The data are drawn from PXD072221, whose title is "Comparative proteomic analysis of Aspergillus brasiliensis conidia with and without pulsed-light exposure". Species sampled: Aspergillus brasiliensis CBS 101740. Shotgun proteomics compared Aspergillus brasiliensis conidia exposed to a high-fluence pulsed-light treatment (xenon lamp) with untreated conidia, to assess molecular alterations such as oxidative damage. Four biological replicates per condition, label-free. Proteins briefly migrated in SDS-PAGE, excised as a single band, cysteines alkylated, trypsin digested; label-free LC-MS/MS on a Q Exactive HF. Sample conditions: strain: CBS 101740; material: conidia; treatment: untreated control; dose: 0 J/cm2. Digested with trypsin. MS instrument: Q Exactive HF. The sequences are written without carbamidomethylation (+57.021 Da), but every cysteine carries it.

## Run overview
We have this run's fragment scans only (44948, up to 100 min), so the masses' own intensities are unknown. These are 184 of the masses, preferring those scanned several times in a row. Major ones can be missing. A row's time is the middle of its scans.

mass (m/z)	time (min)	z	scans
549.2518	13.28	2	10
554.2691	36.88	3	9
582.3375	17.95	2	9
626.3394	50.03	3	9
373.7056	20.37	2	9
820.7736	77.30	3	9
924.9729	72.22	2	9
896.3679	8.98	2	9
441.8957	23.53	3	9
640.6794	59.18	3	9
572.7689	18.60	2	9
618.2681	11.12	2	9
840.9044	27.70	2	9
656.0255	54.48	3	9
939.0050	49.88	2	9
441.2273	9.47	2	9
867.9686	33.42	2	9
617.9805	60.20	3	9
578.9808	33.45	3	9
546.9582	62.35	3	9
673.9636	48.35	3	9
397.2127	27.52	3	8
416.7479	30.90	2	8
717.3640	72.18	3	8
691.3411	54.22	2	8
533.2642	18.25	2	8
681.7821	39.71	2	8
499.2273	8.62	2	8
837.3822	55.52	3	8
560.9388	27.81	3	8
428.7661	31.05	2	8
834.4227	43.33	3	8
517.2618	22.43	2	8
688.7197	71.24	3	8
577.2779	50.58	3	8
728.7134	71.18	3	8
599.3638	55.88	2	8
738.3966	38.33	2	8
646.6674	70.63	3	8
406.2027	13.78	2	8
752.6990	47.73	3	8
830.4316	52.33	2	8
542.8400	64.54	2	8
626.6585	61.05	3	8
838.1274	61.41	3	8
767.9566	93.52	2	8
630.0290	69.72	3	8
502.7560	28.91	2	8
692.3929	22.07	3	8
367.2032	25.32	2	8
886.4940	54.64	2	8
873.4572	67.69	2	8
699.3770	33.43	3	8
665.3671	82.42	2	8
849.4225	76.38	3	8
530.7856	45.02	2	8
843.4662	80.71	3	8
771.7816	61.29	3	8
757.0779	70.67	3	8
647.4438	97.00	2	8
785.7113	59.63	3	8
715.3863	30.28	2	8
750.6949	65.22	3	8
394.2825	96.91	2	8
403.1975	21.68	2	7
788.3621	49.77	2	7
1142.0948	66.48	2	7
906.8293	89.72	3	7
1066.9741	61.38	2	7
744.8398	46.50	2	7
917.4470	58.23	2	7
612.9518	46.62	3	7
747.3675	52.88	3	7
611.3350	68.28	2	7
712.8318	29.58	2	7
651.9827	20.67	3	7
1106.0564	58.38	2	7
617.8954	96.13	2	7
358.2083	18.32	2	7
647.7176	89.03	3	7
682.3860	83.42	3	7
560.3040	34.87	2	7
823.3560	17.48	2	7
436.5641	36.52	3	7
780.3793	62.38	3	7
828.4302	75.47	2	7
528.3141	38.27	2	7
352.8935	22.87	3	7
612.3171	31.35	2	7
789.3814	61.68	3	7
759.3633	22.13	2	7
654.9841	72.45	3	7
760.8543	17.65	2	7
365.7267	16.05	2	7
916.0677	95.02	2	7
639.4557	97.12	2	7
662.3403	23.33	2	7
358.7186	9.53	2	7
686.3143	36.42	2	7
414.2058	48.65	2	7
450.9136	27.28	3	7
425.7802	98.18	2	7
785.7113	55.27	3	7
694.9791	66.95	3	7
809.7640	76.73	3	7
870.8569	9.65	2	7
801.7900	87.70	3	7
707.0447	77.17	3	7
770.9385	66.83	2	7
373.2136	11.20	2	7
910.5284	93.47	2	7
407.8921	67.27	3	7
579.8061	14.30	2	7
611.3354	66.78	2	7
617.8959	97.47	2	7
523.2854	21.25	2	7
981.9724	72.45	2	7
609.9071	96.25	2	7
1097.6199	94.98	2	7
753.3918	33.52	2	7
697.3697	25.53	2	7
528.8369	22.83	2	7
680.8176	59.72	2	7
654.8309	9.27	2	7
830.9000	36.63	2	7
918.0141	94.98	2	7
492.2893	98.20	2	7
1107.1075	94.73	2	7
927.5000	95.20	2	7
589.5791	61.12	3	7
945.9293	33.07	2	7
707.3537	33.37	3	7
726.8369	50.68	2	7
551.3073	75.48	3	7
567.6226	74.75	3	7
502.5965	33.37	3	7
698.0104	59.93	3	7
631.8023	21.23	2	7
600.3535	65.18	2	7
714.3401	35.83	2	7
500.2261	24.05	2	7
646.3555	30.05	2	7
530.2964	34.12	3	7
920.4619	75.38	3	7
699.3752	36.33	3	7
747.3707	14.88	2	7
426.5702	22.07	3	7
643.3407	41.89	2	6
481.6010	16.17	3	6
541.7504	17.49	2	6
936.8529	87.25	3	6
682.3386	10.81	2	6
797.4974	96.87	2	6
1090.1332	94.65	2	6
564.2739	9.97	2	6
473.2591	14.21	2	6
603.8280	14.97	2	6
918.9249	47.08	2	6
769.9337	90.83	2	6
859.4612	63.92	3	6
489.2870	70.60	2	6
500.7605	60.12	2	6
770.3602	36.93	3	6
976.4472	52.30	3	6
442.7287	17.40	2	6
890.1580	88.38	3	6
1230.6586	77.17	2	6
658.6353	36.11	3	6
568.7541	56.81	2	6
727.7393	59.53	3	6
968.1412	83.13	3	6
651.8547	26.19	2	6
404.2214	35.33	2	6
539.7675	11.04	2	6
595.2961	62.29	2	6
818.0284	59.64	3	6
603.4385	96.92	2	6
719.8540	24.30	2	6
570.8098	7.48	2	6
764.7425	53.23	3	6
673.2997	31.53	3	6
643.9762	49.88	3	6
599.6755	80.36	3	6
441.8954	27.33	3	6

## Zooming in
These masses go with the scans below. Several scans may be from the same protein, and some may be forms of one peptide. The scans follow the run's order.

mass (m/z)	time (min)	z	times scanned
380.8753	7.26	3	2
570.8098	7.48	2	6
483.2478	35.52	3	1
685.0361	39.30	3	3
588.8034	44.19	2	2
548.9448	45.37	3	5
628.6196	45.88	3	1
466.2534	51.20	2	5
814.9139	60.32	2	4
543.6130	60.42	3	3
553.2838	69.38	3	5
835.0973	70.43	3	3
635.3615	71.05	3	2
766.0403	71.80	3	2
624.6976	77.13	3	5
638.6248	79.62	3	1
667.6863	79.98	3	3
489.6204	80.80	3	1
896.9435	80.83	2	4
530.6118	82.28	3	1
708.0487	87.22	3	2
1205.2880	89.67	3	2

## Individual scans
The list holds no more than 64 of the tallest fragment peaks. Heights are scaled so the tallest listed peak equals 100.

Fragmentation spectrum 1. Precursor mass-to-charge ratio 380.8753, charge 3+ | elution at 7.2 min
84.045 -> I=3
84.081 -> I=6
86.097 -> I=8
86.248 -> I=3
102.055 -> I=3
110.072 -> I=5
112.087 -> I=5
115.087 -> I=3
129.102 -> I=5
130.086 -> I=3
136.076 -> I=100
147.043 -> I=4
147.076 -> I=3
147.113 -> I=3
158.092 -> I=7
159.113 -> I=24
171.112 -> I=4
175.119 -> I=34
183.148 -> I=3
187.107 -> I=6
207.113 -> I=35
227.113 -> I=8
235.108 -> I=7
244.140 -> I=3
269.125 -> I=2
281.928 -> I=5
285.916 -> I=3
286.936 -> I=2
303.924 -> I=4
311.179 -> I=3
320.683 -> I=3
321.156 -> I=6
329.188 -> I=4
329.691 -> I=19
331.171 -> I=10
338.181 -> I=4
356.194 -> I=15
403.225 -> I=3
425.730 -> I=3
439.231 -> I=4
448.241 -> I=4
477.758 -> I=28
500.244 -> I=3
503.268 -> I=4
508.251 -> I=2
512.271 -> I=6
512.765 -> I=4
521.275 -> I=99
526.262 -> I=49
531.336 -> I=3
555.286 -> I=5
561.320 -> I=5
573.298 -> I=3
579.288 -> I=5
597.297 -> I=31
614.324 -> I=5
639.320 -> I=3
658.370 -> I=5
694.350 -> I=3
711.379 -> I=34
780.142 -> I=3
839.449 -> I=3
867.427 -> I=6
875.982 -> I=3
Ion assignments: [(175.119, "y_1"), (403.225, "y_3"), (614.324, "y_5"), (711.379, "y_6"), (356.194, "y_6^2"), (477.758, "y_8^2"), (521.275, "y_9^2"), (187.107, "b_2"), (158.092, "y_1-NH3"), (500.244, "y_4-NH3"), (597.297, "y_5-NH3"), (694.350, "y_6-NH3"), (425.730, "y_7-NH3^2"), (512.271, "y_9-H2O^2"), (512.765, "y_9-NH3^2"), (207.113, "b_4-NH3^2"), (159.113, "a_2"), (244.140, "internal SR"), (331.171, "internal SSR"), (84.045, "Imm-E-H2O"), (102.055, "Imm-E"), (112.087, "Imm-R-NH3")]
Best match: VSSRPPNVER [99%]
From: Nephrocystin 3-like N-terminal domain-containing protein (ASPBRDRAFT_162737, A0A1L9U5M6)

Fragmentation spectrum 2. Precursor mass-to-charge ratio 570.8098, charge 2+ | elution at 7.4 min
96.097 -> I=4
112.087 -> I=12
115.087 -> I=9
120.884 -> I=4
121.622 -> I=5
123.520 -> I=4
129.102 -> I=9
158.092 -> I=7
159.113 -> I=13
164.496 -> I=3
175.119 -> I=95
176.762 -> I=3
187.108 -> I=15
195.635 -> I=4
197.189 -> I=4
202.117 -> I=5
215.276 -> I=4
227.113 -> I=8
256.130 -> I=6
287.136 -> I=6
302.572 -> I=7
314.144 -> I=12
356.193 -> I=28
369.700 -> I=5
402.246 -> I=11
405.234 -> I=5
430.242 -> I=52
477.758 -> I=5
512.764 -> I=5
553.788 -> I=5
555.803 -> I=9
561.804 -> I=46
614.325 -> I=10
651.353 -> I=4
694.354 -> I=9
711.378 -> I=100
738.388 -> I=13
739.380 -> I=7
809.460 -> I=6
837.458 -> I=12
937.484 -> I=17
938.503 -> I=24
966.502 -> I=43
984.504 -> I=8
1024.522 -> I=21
The same neutral mass as scan 1, at another charge and at about the same time. The peaks in common include that scan's b_2, y_1, y_5, y_6, y_6^2 and y_8^2.
Ion assignments: [(175.119, "y_1"), (614.325, "y_5"), (711.378, "y_6"), (356.193, "y_6^2"), (477.758, "y_8^2"), (187.108, "b_2"), (430.242, "b_4"), (738.388, "b_7"), (369.700, "b_7^2"), (837.458, "b_8"), (966.502, "b_9"), (158.092, "y_1-NH3"), (287.136, "y_2-NH3"), (694.354, "y_6-NH3"), (937.484, "y_8-NH3"), (1024.522, "y_9-NH3"), (512.764, "y_9-NH3^2"), (256.130, "b_3-H2O"), (159.113, "a_2"), (402.246, "a_4"), (809.460, "a_8"), (938.503, "a_9"), (561.804, "precursor-H2O^2"), (112.087, "Imm-R-NH3")]
Best match: VSSRPPNVER [99%]
From: Nephrocystin 3-like N-terminal domain-containing protein (ASPBRDRAFT_162737, A0A1L9U5M6)

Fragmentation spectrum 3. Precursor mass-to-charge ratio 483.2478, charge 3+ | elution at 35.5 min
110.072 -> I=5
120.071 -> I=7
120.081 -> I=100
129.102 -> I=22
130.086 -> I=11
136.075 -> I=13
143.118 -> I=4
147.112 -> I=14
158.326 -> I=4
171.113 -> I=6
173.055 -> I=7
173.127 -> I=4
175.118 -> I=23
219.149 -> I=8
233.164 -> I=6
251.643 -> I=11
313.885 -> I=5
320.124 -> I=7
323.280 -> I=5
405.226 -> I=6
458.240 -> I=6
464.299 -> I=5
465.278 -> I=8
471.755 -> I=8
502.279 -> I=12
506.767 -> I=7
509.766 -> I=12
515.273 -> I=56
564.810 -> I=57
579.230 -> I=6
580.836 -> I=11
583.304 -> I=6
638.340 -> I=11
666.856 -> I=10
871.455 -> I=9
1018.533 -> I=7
Ion assignments: [(175.118, "y_1"), (405.226, "y_3"), (502.279, "y_4"), (251.643, "y_4^2"), (471.755, "y_7^2"), (515.273, "y_8^2"), (564.810, "y_9^2"), (638.340, "y_10^2"), (666.856, "y_11^2"), (173.055, "b_2"), (320.124, "b_3"), (506.767, "y_8-NH3^2"), (110.072, "Imm-H"), (120.081, "Imm-F")]
Best match: DGFVSFRHPMVR [99%]
From: Nephrocystin 3-like N-terminal domain-containing protein (ASPBRDRAFT_162737, A0A1L9U5M6)

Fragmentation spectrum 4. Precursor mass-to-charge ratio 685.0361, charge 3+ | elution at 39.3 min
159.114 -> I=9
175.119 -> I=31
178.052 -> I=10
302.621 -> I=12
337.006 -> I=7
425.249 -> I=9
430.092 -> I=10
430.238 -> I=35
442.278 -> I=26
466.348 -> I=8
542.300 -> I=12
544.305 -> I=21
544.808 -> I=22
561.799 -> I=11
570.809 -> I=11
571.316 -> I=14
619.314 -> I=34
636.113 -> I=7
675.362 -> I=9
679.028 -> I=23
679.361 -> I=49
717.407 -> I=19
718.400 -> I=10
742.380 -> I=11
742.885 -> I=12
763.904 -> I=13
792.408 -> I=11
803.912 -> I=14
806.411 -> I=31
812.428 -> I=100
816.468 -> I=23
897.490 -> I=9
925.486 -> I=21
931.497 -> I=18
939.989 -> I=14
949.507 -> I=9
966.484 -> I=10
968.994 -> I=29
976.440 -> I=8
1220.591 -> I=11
Relative to scan 2, the neutral mass is about 912.48 Da heavier. The peaks in common include that scan's b_4, b_9 and y_1. Shifted by that mass, divided by the ion's charge: that scan's y_6^2 to 812.428 (y_14^2 here).
Ion assignments: [(175.119, "y_1"), (442.278, "y_4"), (717.407, "y_6"), (816.468, "y_7"), (931.497, "y_8"), (544.305, "y_9^2"), (763.904, "y_13^2"), (812.428, "y_14^2"), (430.238, "b_4"), (966.484, "b_9"), (561.799, "b_10^2"), (619.314, "b_11^2"), (742.380, "b_13^2"), (806.411, "b_14^2"), (939.989, "b_17^2"), (425.249, "y_4-NH3"), (803.912, "y_14-NH3^2"), (925.486, "y_16-NH3^2"), (968.994, "y_17-NH3^2"), (1220.591, "b_11-NH3"), (159.114, "a_2"), (679.028, "precursor-H2O^3"), (679.361, "precursor-NH3^3"), (544.808, "y_9^2+i"), (742.885, "b_13^2+i")]
Best match: VSSRPPNVERDVFQPLGR [99%]
From: Nephrocystin 3-like N-terminal domain-containing protein (ASPBRDRAFT_162737, A0A1L9U5M6)

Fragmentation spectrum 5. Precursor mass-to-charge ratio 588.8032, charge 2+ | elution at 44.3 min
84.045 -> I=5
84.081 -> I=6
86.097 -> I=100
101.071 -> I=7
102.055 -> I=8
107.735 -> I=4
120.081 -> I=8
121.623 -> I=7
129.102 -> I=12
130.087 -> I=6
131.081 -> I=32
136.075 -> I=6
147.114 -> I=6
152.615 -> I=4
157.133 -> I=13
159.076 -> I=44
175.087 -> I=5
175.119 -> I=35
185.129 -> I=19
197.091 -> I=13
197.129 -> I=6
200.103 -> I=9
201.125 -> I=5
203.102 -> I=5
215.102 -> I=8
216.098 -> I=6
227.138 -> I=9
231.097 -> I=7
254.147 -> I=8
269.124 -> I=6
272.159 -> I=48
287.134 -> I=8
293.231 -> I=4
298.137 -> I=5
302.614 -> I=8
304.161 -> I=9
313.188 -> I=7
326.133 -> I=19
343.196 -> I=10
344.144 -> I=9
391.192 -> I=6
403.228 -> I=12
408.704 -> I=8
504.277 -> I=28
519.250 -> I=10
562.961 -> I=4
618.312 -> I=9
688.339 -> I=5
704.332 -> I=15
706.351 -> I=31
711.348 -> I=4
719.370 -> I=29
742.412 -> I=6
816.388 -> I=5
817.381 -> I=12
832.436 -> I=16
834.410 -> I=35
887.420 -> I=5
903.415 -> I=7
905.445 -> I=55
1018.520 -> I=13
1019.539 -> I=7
Ion assignments: [(175.119, "y_1"), (304.161, "y_2"), (403.228, "y_3"), (504.277, "y_4"), (706.351, "y_5"), (834.410, "y_6"), (905.445, "y_7"), (1018.520, "y_8"), (159.076, "b_2"), (272.159, "b_3"), (343.196, "b_4"), (287.134, "y_2-NH3"), (688.339, "y_5-H2O"), (817.381, "y_6-NH3"), (408.704, "y_6-H2O^2"), (254.147, "b_3-H2O"), (131.081, "a_2"), (157.133, "internal AL-CO"), (185.129, "internal AL"), (200.103, "internal AQ"), (201.125, "internal TV"), (313.188, "internal LAQ"), (84.045, "Imm-E-H2O"), (86.097, "Imm-L/I"), (101.071, "Imm-Q"), (102.055, "Imm-E")]
Best match: SALAQW[+15.9949]TVER [90%]
From: Nephrocystin 3-like N-terminal domain-containing protein (ASPBRDRAFT_162737, A0A1L9U5M6)

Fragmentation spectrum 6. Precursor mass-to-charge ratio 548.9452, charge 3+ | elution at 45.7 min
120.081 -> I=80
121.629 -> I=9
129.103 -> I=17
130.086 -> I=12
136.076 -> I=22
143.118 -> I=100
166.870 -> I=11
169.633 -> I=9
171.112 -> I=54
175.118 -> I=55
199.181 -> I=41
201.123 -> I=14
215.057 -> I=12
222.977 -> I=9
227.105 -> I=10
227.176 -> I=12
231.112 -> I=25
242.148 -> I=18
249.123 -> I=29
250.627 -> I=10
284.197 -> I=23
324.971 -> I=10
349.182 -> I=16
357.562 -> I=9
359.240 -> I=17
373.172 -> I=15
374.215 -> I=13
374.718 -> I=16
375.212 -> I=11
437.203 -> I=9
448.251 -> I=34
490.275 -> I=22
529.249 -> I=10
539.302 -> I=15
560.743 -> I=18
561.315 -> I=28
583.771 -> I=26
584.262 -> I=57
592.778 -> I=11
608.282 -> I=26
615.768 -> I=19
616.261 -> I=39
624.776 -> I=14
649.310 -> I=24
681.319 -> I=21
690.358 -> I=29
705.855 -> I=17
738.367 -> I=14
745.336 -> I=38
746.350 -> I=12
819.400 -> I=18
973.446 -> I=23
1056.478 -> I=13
Ion assignments: [(175.118, "y_1"), (349.182, "y_3"), (448.251, "y_4"), (608.282, "y_5"), (745.336, "y_6"), (373.172, "y_6^2"), (973.446, "y_8"), (560.743, "y_9^2"), (624.776, "y_10^2"), (681.319, "y_11^2"), (171.112, "b_2"), (284.197, "b_3"), (592.778, "y_10-CH4SO^2"), (615.768, "y_10-H2O^2"), (616.261, "y_10-NH3^2"), (143.118, "a_2"), (199.181, "internal IL-CO"), (227.176, "internal IL"), (242.148, "internal IQ")]
Best match: GILIQM[+15.9949]LDHCVSSR [99%]
From: Nephrocystin 3-like N-terminal domain-containing protein (ASPBRDRAFT_162737, A0A1L9U5M6)

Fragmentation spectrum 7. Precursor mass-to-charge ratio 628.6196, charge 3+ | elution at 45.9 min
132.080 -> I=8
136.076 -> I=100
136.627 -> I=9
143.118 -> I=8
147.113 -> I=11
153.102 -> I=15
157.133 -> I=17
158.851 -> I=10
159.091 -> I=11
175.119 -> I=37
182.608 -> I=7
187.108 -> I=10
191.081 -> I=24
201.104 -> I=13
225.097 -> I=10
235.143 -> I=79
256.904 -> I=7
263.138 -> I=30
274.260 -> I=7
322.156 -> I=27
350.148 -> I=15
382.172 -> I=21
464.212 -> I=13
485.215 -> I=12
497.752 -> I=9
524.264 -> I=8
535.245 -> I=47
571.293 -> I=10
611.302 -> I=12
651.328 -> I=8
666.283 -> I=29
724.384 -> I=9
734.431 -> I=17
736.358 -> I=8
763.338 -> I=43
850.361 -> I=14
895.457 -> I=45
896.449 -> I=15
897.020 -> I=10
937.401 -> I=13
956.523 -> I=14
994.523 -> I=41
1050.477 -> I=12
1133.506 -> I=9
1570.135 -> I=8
Ion assignments: [(175.119, "y_1"), (464.212, "y_4"), (535.245, "y_5"), (666.283, "y_6"), (763.338, "y_7"), (382.172, "y_7^2"), (850.361, "y_8"), (937.401, "y_9"), (1050.477, "y_10"), (350.148, "b_2"), (322.156, "a_2"), (225.097, "internal SH"), (485.215, "internal LSHM[+15.9949]"), (136.076, "Imm-Y"), (159.091, "Imm-W")]
Best match: YWLSHM[+15.9949]LSSPMASSDR [99%]
From: Nephrocystin 3-like N-terminal domain-containing protein (ASPBRDRAFT_162737, A0A1L9U5M6)

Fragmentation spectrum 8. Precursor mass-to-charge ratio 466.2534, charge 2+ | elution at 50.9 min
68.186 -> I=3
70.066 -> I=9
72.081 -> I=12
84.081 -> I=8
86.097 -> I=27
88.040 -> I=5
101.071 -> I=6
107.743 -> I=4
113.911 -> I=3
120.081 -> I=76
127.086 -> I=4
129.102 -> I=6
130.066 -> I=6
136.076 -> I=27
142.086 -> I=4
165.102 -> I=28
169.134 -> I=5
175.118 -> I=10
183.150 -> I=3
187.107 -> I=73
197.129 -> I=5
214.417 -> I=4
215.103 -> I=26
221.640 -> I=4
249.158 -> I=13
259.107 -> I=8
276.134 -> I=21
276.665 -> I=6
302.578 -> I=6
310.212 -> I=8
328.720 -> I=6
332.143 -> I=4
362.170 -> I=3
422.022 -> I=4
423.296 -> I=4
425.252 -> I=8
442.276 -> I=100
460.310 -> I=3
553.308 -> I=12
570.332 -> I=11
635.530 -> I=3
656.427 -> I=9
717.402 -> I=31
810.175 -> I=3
Against scan 4, this peptide measures about 1121.59 Da lighter. The peaks in common include that scan's y_1, y_4 and y_6.
Ion assignments: [(175.118, "y_1"), (442.276, "y_4"), (221.640, "y_4^2"), (570.332, "y_5"), (717.402, "y_6"), (215.103, "b_2"), (362.170, "b_3"), (425.252, "y_4-NH3"), (553.308, "y_5-NH3"), (88.040, "a_1"), (187.107, "a_2"), (276.134, "internal FQ"), (70.066, "Imm-P"), (72.081, "Imm-V"), (86.097, "Imm-L/I"), (101.071, "Imm-Q"), (120.081, "Imm-F")]
Best match: DVFQPLGR [95%]
From: Nephrocystin 3-like N-terminal domain-containing protein (ASPBRDRAFT_162737, A0A1L9U5M6)

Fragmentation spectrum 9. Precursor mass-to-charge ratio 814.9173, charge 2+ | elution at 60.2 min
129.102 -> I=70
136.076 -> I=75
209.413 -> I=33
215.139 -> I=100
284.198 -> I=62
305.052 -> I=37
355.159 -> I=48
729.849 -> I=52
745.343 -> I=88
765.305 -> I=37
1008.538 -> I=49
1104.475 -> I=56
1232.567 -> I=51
Ion assignments: [(745.343, "y_6"), (1104.475, "y_9"), (1232.567, "y_10"), (729.849, "y_12^2"), (284.198, "b_3")]
Best match: GILIQMLDHCVSSR [90%]
From: Nephrocystin 3-like N-terminal domain-containing protein (ASPBRDRAFT_162737, A0A1L9U5M6)

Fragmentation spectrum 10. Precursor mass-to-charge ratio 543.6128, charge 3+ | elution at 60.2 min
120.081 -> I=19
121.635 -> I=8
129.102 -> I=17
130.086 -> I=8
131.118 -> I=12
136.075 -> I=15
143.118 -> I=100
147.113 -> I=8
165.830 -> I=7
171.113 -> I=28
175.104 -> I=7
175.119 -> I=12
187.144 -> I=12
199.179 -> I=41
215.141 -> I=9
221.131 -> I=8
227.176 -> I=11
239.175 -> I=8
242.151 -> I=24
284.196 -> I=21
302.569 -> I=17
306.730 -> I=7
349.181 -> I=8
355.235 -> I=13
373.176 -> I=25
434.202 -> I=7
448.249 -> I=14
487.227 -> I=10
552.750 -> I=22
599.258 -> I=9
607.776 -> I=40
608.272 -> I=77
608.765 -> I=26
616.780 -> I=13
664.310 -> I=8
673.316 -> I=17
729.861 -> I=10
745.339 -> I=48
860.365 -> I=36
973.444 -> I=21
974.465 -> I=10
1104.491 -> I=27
The same neutral mass as scan 9, at another charge and at about the same time. Recurring here: that scan's b_3, y_6, y_9 and y_12^2.
Ion assignments: [(175.119, "y_1"), (349.181, "y_3"), (448.249, "y_4"), (608.272, "y_5"), (745.339, "y_6"), (373.176, "y_6^2"), (860.365, "y_7"), (973.444, "y_8"), (487.227, "y_8^2"), (1104.491, "y_9"), (552.750, "y_9^2"), (616.780, "y_10^2"), (673.316, "y_11^2"), (729.861, "y_12^2"), (171.113, "b_2"), (284.196, "b_3"), (607.776, "y_10-H2O^2"), (664.310, "y_11-H2O^2"), (143.118, "a_2"), (199.179, "internal IL-CO"), (227.176, "internal IL"), (242.151, "internal IQ"), (355.235, "internal LIQ")]
Best match: GILIQMLDHCVSSR [99%]
From: Nephrocystin 3-like N-terminal domain-containing protein (ASPBRDRAFT_162737, A0A1L9U5M6)

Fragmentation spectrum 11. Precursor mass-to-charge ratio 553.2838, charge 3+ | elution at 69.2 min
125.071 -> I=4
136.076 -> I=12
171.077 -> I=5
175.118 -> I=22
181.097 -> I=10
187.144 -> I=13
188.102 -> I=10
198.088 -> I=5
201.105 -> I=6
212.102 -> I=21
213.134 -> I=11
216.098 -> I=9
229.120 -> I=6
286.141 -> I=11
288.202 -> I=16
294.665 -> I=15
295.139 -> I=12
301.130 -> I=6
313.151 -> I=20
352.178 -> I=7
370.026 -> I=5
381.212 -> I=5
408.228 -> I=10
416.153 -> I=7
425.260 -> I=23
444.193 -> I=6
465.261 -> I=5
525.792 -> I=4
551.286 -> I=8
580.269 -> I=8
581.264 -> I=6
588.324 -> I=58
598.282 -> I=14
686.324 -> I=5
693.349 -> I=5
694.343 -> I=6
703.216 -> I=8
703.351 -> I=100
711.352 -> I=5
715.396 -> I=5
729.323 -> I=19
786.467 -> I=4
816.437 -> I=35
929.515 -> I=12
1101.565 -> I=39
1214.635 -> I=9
Ion assignments: [(175.118, "y_1"), (288.202, "y_2"), (425.260, "y_3"), (213.134, "y_3^2"), (588.324, "y_4"), (294.665, "y_4^2"), (703.351, "y_5"), (352.178, "y_5^2"), (816.437, "y_6"), (929.515, "y_7"), (465.261, "y_7^2"), (1101.565, "y_9"), (551.286, "y_9^2"), (1214.635, "y_10"), (444.193, "b_4"), (729.323, "b_7"), (408.228, "y_3-NH3"), (686.324, "y_5-NH3"), (201.105, "a_2"), (188.102, "internal NT-CO"), (198.088, "internal NT-H2O"), (212.102, "internal PN"), (216.098, "internal NT"), (229.120, "internal DL"), (286.141, "internal LGD"), (295.139, "internal PNT-H2O"), (301.130, "internal YH"), (313.151, "internal PNT"), (416.153, "internal DYH"), (598.282, "internal PNTLGD"), (136.076, "Imm-Y")]
Best match: MPNTLGDLIDYHLR [99%]
From: Nephrocystin 3-like N-terminal domain-containing protein (ASPBRDRAFT_162737, A0A1L9U5M6)

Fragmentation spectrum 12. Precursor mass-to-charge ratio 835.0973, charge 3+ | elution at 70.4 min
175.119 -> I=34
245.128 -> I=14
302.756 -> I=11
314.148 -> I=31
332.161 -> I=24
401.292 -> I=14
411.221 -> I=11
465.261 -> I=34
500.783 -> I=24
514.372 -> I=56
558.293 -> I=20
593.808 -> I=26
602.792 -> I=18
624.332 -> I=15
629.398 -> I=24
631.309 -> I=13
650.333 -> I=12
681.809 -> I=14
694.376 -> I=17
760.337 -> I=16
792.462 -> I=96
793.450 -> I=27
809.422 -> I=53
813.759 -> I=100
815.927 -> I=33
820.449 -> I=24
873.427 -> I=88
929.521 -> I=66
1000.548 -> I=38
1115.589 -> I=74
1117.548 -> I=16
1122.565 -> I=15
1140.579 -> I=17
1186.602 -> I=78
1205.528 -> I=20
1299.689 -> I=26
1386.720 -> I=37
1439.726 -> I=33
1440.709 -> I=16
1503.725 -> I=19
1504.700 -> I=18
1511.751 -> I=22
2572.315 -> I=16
Ion assignments: [(175.119, "y_1"), (401.292, "y_3"), (514.372, "y_4"), (629.398, "y_5"), (792.462, "y_6"), (929.521, "y_7"), (465.261, "y_7^2"), (1000.548, "y_8"), (500.783, "y_8^2"), (1115.589, "y_9"), (558.293, "y_9^2"), (1186.602, "y_10"), (593.808, "y_10^2"), (1299.689, "y_11"), (1386.720, "y_12"), (815.927, "y_14^2"), (631.309, "b_5"), (760.337, "b_6"), (873.427, "b_7"), (1117.548, "b_9"), (602.792, "b_10^2"), (1503.725, "b_13"), (809.422, "b_7-CH4SO"), (1140.579, "b_10-CH4SO"), (650.333, "b_11-H2O^2"), (1439.726, "b_13-CH4SO"), (813.759, "precursor-CH4SO^3"), (245.128, "internal PF"), (314.148, "internal PFS-H2O"), (332.161, "internal PFS")]
Best match: AQM[+15.9949]RQELPFSLADAHYDLLIR [99%]
From: Nephrocystin 3-like N-terminal domain-containing protein (ASPBRDRAFT_162737, A0A1L9U5M6)

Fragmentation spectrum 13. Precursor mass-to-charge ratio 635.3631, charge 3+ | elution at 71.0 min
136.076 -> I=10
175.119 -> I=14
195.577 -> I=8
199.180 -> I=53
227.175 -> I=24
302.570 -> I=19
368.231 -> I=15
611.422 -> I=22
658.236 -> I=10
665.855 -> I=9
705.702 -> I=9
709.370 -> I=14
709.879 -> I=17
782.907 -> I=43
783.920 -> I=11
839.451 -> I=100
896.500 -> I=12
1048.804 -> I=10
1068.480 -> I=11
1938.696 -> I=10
Ion assignments: [(175.119, "y_1"), (611.422, "y_5"), (665.855, "y_11^2"), (709.370, "y_12^2"), (782.907, "y_13^2"), (839.451, "y_14^2"), (227.175, "b_2"), (368.231, "y_3-NH3"), (199.180, "a_2")]
Best match: LIIFSRP[+15.9949]M[+15.9949]STDLLPIR [35%]
From: Nephrocystin 3-like N-terminal domain-containing protein (ASPBRDRAFT_162737, A0A1L9U5M6), if the peptide is right

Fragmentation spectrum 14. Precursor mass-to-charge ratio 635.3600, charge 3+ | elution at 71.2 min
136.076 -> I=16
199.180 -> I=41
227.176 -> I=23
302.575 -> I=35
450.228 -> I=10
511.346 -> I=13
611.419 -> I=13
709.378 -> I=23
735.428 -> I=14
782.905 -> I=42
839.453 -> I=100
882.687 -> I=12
Ion assignments: [(611.419, "y_5"), (709.378, "y_12^2"), (782.905, "y_13^2"), (839.453, "y_14^2"), (227.176, "b_2"), (199.180, "a_2")]
Best match: LIIFSRPM[+31.9898]STDLLPIR [35%]
From: Nephrocystin 3-like N-terminal domain-containing protein (ASPBRDRAFT_162737, A0A1L9U5M6), if the peptide is right

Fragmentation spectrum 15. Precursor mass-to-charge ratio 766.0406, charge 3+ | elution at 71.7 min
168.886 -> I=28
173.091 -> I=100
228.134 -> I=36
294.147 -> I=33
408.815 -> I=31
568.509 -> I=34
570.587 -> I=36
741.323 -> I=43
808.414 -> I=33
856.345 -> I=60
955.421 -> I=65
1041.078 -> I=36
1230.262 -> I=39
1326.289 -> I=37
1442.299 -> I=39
Ion assignments: [(294.147, "y_2"), (741.323, "y_6"), (856.345, "y_7"), (955.421, "y_8"), (173.091, "b_2"), (228.134, "internal VQ")]
Best match: TAVQSNLHFMLVVDGFDQM[+15.9949]K [90%]
From: Nephrocystin 3-like N-terminal domain-containing protein (ASPBRDRAFT_162737, A0A1L9U5M6)

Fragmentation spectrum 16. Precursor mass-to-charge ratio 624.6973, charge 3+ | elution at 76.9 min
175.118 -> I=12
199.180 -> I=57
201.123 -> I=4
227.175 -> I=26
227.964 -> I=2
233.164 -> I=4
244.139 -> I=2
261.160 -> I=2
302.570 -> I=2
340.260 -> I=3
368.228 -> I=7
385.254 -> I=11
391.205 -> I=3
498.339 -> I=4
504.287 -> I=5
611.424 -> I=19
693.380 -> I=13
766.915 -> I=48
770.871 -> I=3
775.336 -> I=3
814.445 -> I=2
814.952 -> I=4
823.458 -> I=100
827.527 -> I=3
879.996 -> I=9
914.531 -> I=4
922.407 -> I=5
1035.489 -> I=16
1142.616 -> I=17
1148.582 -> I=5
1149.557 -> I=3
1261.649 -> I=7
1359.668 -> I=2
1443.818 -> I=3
Ion assignments: [(175.118, "y_1"), (385.254, "y_3"), (498.339, "y_4"), (611.424, "y_5"), (914.531, "y_8"), (1142.616, "y_10"), (693.380, "y_12^2"), (766.915, "y_13^2"), (823.458, "y_14^2"), (879.996, "y_15^2"), (227.175, "b_2"), (340.260, "b_3"), (1261.649, "b_11"), (368.228, "y_3-NH3"), (814.445, "y_14-H2O^2"), (814.952, "y_14-NH3^2"), (199.180, "a_2"), (233.164, "internal IF-CO"), (244.139, "internal SR"), (261.160, "internal IF"), (391.205, "internal FSR")]
Best match: LIIFSRPMSTDLLPIR [99%]
From: Nephrocystin 3-like N-terminal domain-containing protein (ASPBRDRAFT_162737, A0A1L9U5M6)

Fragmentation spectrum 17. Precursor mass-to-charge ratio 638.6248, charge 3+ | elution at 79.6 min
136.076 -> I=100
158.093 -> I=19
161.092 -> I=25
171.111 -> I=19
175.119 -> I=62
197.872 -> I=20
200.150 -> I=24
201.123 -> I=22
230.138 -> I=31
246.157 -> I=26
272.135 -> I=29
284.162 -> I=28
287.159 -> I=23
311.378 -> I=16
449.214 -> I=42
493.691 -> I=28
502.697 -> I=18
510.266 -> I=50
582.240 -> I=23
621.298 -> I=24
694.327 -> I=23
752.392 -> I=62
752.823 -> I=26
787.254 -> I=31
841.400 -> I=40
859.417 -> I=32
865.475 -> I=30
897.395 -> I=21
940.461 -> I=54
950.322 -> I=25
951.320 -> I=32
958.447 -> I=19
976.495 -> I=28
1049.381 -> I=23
Ion assignments: [(175.119, "y_1"), (246.157, "y_2"), (510.266, "y_4"), (752.392, "y_6"), (865.475, "y_7"), (272.135, "b_2"), (787.254, "b_6"), (950.322, "b_7"), (1049.381, "b_8"), (158.093, "y_1-NH3"), (621.298, "y_5-H2O"), (136.076, "Imm-Y")]
Best match: DRYLDAYVLLEYTAR with an iron(III) ion in place of three protons (+52.911 Da) (unlocalised) [90%]
From: Nephrocystin 3-like N-terminal domain-containing protein (ASPBRDRAFT_162737, A0A1L9U5M6)

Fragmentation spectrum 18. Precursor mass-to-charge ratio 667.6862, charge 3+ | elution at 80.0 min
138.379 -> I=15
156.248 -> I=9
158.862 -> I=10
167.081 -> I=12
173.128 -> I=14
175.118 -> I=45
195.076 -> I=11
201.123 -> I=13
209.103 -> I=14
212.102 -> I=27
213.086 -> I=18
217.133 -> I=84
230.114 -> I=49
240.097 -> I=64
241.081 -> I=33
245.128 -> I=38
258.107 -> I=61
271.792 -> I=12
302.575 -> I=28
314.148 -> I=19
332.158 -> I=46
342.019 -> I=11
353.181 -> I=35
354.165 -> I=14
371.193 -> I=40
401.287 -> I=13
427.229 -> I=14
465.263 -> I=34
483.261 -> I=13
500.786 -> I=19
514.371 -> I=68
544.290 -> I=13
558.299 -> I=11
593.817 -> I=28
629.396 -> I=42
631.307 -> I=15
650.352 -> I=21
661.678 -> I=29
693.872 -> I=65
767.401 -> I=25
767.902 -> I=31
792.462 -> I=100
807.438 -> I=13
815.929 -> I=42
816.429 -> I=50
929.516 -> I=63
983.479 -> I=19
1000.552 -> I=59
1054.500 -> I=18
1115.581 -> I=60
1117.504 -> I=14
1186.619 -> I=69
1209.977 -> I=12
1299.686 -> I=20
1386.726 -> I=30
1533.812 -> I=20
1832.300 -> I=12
Against scan 12, the neutral mass is about 502.23 Da lighter. Shared peaks include scan 12's y_8^2, y_9, y_9^2, y_10, y_10^2, y_11, y_12 and y_14^2. Moved by the same mass: that scan's b_6 to 258.107 (b_2 here), b_7 to 371.193 (b_3 here).
Ion assignments: [(175.118, "y_1"), (401.287, "y_3"), (514.371, "y_4"), (629.396, "y_5"), (792.462, "y_6"), (929.516, "y_7"), (465.263, "y_7^2"), (1000.552, "y_8"), (500.786, "y_8^2"), (1115.581, "y_9"), (558.299, "y_9^2"), (1186.619, "y_10"), (593.817, "y_10^2"), (1299.686, "y_11"), (650.352, "y_11^2"), (1386.726, "y_12"), (693.872, "y_12^2"), (1533.812, "y_13"), (767.401, "y_13^2"), (815.929, "y_14^2"), (544.290, "y_14^3"), (258.107, "b_2"), (371.193, "b_3"), (240.097, "b_2-H2O"), (241.081, "b_2-NH3"), (353.181, "b_3-H2O"), (354.165, "b_3-NH3"), (983.479, "b_9-H2O"), (1054.500, "b_10-H2O"), (230.114, "a_2"), (661.678, "precursor-H2O^3"), (173.128, "internal SL-CO"), (201.123, "internal SL"), (209.103, "internal AH"), (217.133, "internal PF-CO"), (245.128, "internal PF"), (314.148, "internal PFS-H2O"), (332.158, "internal PFS"), (631.307, "internal PFSLAD"), (767.902, "y_13^2+i"), (816.429, "y_14^2+i")]
Best match: QELPFSLADAHYDLLIR [99%]
From: Nephrocystin 3-like N-terminal domain-containing protein (ASPBRDRAFT_162737, A0A1L9U5M6)

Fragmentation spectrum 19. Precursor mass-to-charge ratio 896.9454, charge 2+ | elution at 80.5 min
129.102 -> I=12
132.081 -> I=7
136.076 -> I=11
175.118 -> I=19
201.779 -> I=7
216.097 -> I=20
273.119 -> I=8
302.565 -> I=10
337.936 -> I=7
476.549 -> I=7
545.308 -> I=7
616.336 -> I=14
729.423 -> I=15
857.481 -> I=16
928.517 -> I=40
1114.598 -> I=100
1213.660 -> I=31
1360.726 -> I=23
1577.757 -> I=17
Ion assignments: [(175.118, "y_1"), (545.308, "y_5"), (616.336, "y_6"), (729.423, "y_7"), (857.481, "y_8"), (928.517, "y_9"), (1114.598, "y_10"), (1213.660, "y_11"), (1360.726, "y_12"), (216.097, "b_2"), (273.119, "b_3")]
Best match: SQGCFVWAQLAAEAVR [99%]
From: Nephrocystin 3-like N-terminal domain-containing protein (ASPBRDRAFT_162737, A0A1L9U5M6)

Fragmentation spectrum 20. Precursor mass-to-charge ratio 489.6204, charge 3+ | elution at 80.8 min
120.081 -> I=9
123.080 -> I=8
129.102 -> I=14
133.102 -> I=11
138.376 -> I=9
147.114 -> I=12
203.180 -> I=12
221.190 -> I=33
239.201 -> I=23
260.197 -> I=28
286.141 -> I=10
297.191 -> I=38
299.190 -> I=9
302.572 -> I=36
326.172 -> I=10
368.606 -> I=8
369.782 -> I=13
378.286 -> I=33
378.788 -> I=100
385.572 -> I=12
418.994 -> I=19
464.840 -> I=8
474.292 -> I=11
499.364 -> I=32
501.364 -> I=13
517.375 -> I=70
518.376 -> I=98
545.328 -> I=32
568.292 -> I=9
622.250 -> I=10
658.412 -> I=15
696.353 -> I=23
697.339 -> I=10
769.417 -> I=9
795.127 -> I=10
Ion assignments: [(147.114, "y_1"), (260.197, "y_2"), (474.292, "y_4"), (545.328, "y_5"), (658.412, "y_6"), (568.292, "b_5"), (696.353, "b_6"), (129.102, "y_1-H2O")]
Best match: IPEVEQLLAVDLK [99%]
From: Nephrocystin 3-like N-terminal domain-containing protein (ASPBRDRAFT_162737, A0A1L9U5M6)

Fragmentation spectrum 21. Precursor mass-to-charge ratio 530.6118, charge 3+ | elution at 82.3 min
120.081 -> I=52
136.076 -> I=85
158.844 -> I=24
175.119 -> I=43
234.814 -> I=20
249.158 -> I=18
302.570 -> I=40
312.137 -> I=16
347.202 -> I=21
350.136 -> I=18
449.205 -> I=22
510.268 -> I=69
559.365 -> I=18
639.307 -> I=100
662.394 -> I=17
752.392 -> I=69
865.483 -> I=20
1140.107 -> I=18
Against scan 17, this peptide measures about 324.04 Da lighter. Recurring here: that scan's y_1, y_4, y_6 and y_7.
Ion assignments: [(175.119, "y_1"), (347.202, "y_3"), (510.268, "y_4"), (639.307, "y_5"), (752.392, "y_6"), (865.483, "y_7"), (249.158, "a_2"), (350.136, "internal DAY"), (449.205, "internal DAYV"), (136.076, "Imm-Y")]
Best match: YLDAYVLLEYTAR [99%]
From: Nephrocystin 3-like N-terminal domain-containing protein (ASPBRDRAFT_162737, A0A1L9U5M6)

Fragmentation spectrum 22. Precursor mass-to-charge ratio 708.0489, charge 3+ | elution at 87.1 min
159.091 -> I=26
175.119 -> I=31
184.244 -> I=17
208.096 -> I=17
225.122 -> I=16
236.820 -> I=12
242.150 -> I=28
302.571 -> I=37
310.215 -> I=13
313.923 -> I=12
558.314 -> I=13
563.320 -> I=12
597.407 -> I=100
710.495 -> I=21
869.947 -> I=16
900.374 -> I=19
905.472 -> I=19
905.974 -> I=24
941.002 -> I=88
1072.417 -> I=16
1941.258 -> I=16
Ion assignments: [(175.119, "y_1"), (597.407, "y_5"), (710.495, "y_6"), (869.947, "y_14^2"), (905.472, "y_15^2"), (941.002, "y_16^2"), (242.150, "b_2"), (900.374, "b_8"), (225.122, "b_2-NH3"), (310.215, "internal VIP"), (159.091, "Imm-W"), (905.974, "y_15^2+i")]
Best match: LQAASEYDIWNVIPIVIR and a sodium ion in place of a proton (+21.982 Da), position not fixed by the fragments [40%]
From: Nephrocystin 3-like N-terminal domain-containing protein (ASPBRDRAFT_162737, A0A1L9U5M6), if the peptide is right

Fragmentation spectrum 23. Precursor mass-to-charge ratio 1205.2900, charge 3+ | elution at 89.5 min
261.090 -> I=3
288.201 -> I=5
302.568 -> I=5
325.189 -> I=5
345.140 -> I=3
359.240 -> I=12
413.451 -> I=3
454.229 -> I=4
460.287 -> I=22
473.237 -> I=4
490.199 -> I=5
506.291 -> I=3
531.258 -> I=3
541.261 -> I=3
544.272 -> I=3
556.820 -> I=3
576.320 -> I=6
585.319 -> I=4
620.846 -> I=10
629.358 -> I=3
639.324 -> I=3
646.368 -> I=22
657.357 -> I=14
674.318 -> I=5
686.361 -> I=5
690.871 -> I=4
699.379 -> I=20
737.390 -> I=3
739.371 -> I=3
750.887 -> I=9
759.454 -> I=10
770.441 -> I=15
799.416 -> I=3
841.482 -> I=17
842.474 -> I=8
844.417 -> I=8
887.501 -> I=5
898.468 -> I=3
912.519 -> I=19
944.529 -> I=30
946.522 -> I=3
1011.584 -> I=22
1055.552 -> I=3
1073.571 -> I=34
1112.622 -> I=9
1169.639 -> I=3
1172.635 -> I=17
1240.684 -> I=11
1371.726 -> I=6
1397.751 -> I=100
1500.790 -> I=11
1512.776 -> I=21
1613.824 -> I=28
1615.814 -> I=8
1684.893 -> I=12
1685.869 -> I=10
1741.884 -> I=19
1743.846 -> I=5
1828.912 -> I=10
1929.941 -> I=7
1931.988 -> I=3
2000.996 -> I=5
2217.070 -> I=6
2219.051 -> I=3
Ion assignments: none made
Best match: no peptide assigned

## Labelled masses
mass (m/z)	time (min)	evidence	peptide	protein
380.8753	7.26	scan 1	VSSRPPNVER	Nephrocystin 3-like N-terminal domain-containing protein (A0A1L9U5M6)
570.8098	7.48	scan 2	VSSRPPNVER	Nephrocystin 3-like N-terminal domain-containing protein (A0A1L9U5M6)
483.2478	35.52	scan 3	DGFVSFRHPMVR	Nephrocystin 3-like N-terminal domain-containing protein (A0A1L9U5M6)
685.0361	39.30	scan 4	VSSRPPNVERDVFQPLGR	Nephrocystin 3-like N-terminal domain-containing protein (A0A1L9U5M6)
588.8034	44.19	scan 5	SALAQW[+15.9949]TVER	Nephrocystin 3-like N-terminal domain-containing protein (A0A1L9U5M6)
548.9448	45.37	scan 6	GILIQM[+15.9949]LDHCVSSR	Nephrocystin 3-like N-terminal domain-containing protein (A0A1L9U5M6)
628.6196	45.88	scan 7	YWLSHM[+15.9949]LSSPMASSDR	Nephrocystin 3-like N-terminal domain-containing protein (A0A1L9U5M6)
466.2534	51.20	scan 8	DVFQPLGR	Nephrocystin 3-like N-terminal domain-containing protein (A0A1L9U5M6)
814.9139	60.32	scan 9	GILIQMLDHCVSSR	Nephrocystin 3-like N-terminal domain-containing protein (A0A1L9U5M6)
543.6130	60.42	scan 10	GILIQMLDHCVSSR	Nephrocystin 3-like N-terminal domain-containing protein (A0A1L9U5M6)
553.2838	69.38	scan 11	MPNTLGDLIDYHLR	Nephrocystin 3-like N-terminal domain-containing protein (A0A1L9U5M6)
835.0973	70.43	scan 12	AQM[+15.9949]RQELPFSLADAHYDLLIR	Nephrocystin 3-like N-terminal domain-containing protein (A0A1L9U5M6)
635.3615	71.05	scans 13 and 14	LIIFSRPM[+31.9898]STDLLPIR (only a guess)	Nephrocystin 3-like N-terminal domain-containing protein (A0A1L9U5M6), if the peptide is right
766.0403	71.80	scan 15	TAVQSNLHFMLVVDGFDQM[+15.9949]K	Nephrocystin 3-like N-terminal domain-containing protein (A0A1L9U5M6)
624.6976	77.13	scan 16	LIIFSRPMSTDLLPIR	Nephrocystin 3-like N-terminal domain-containing protein (A0A1L9U5M6)
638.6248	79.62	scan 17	DRYLDAYVLLEYTAR and an iron(III) ion in place of three protons (+52.911 Da), position not fixed by the fragments	Nephrocystin 3-like N-terminal domain-containing protein (A0A1L9U5M6)
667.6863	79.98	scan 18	QELPFSLADAHYDLLIR	Nephrocystin 3-like N-terminal domain-containing protein (A0A1L9U5M6)
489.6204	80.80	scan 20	IPEVEQLLAVDLK	Nephrocystin 3-like N-terminal domain-containing protein (A0A1L9U5M6)
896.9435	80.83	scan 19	SQGCFVWAQLAAEAVR	Nephrocystin 3-like N-terminal domain-containing protein (A0A1L9U5M6)
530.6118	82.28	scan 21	YLDAYVLLEYTAR	Nephrocystin 3-like N-terminal domain-containing protein (A0A1L9U5M6)
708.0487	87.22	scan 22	LQAASEYDIWNVIPIVIR + a sodium ion in place of a proton (+21.982 Da) (site open) (only a guess)	Nephrocystin 3-like N-terminal domain-containing protein (A0A1L9U5M6), if the peptide is right
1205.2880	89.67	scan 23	unknown	-

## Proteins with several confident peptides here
- Scans 1, 2, 3, 4, 5, 6, 7, 8, 9, 10, 11, 12, 15, 16, 17, 18, 19, 20 and 21: 16 peptides of Nephrocystin 3-like N-terminal domain-containing protein (ASPBRDRAFT_162737, A0A1L9U5M6). These scans cover residues 289-298, 331-344, 380-399, 423-438, 490-505, 520-533, 558-570, 574-591, 597-608, 615-635 and 661-691 of its 2001 residues. Scans 13, 14 and 22 may belong here too.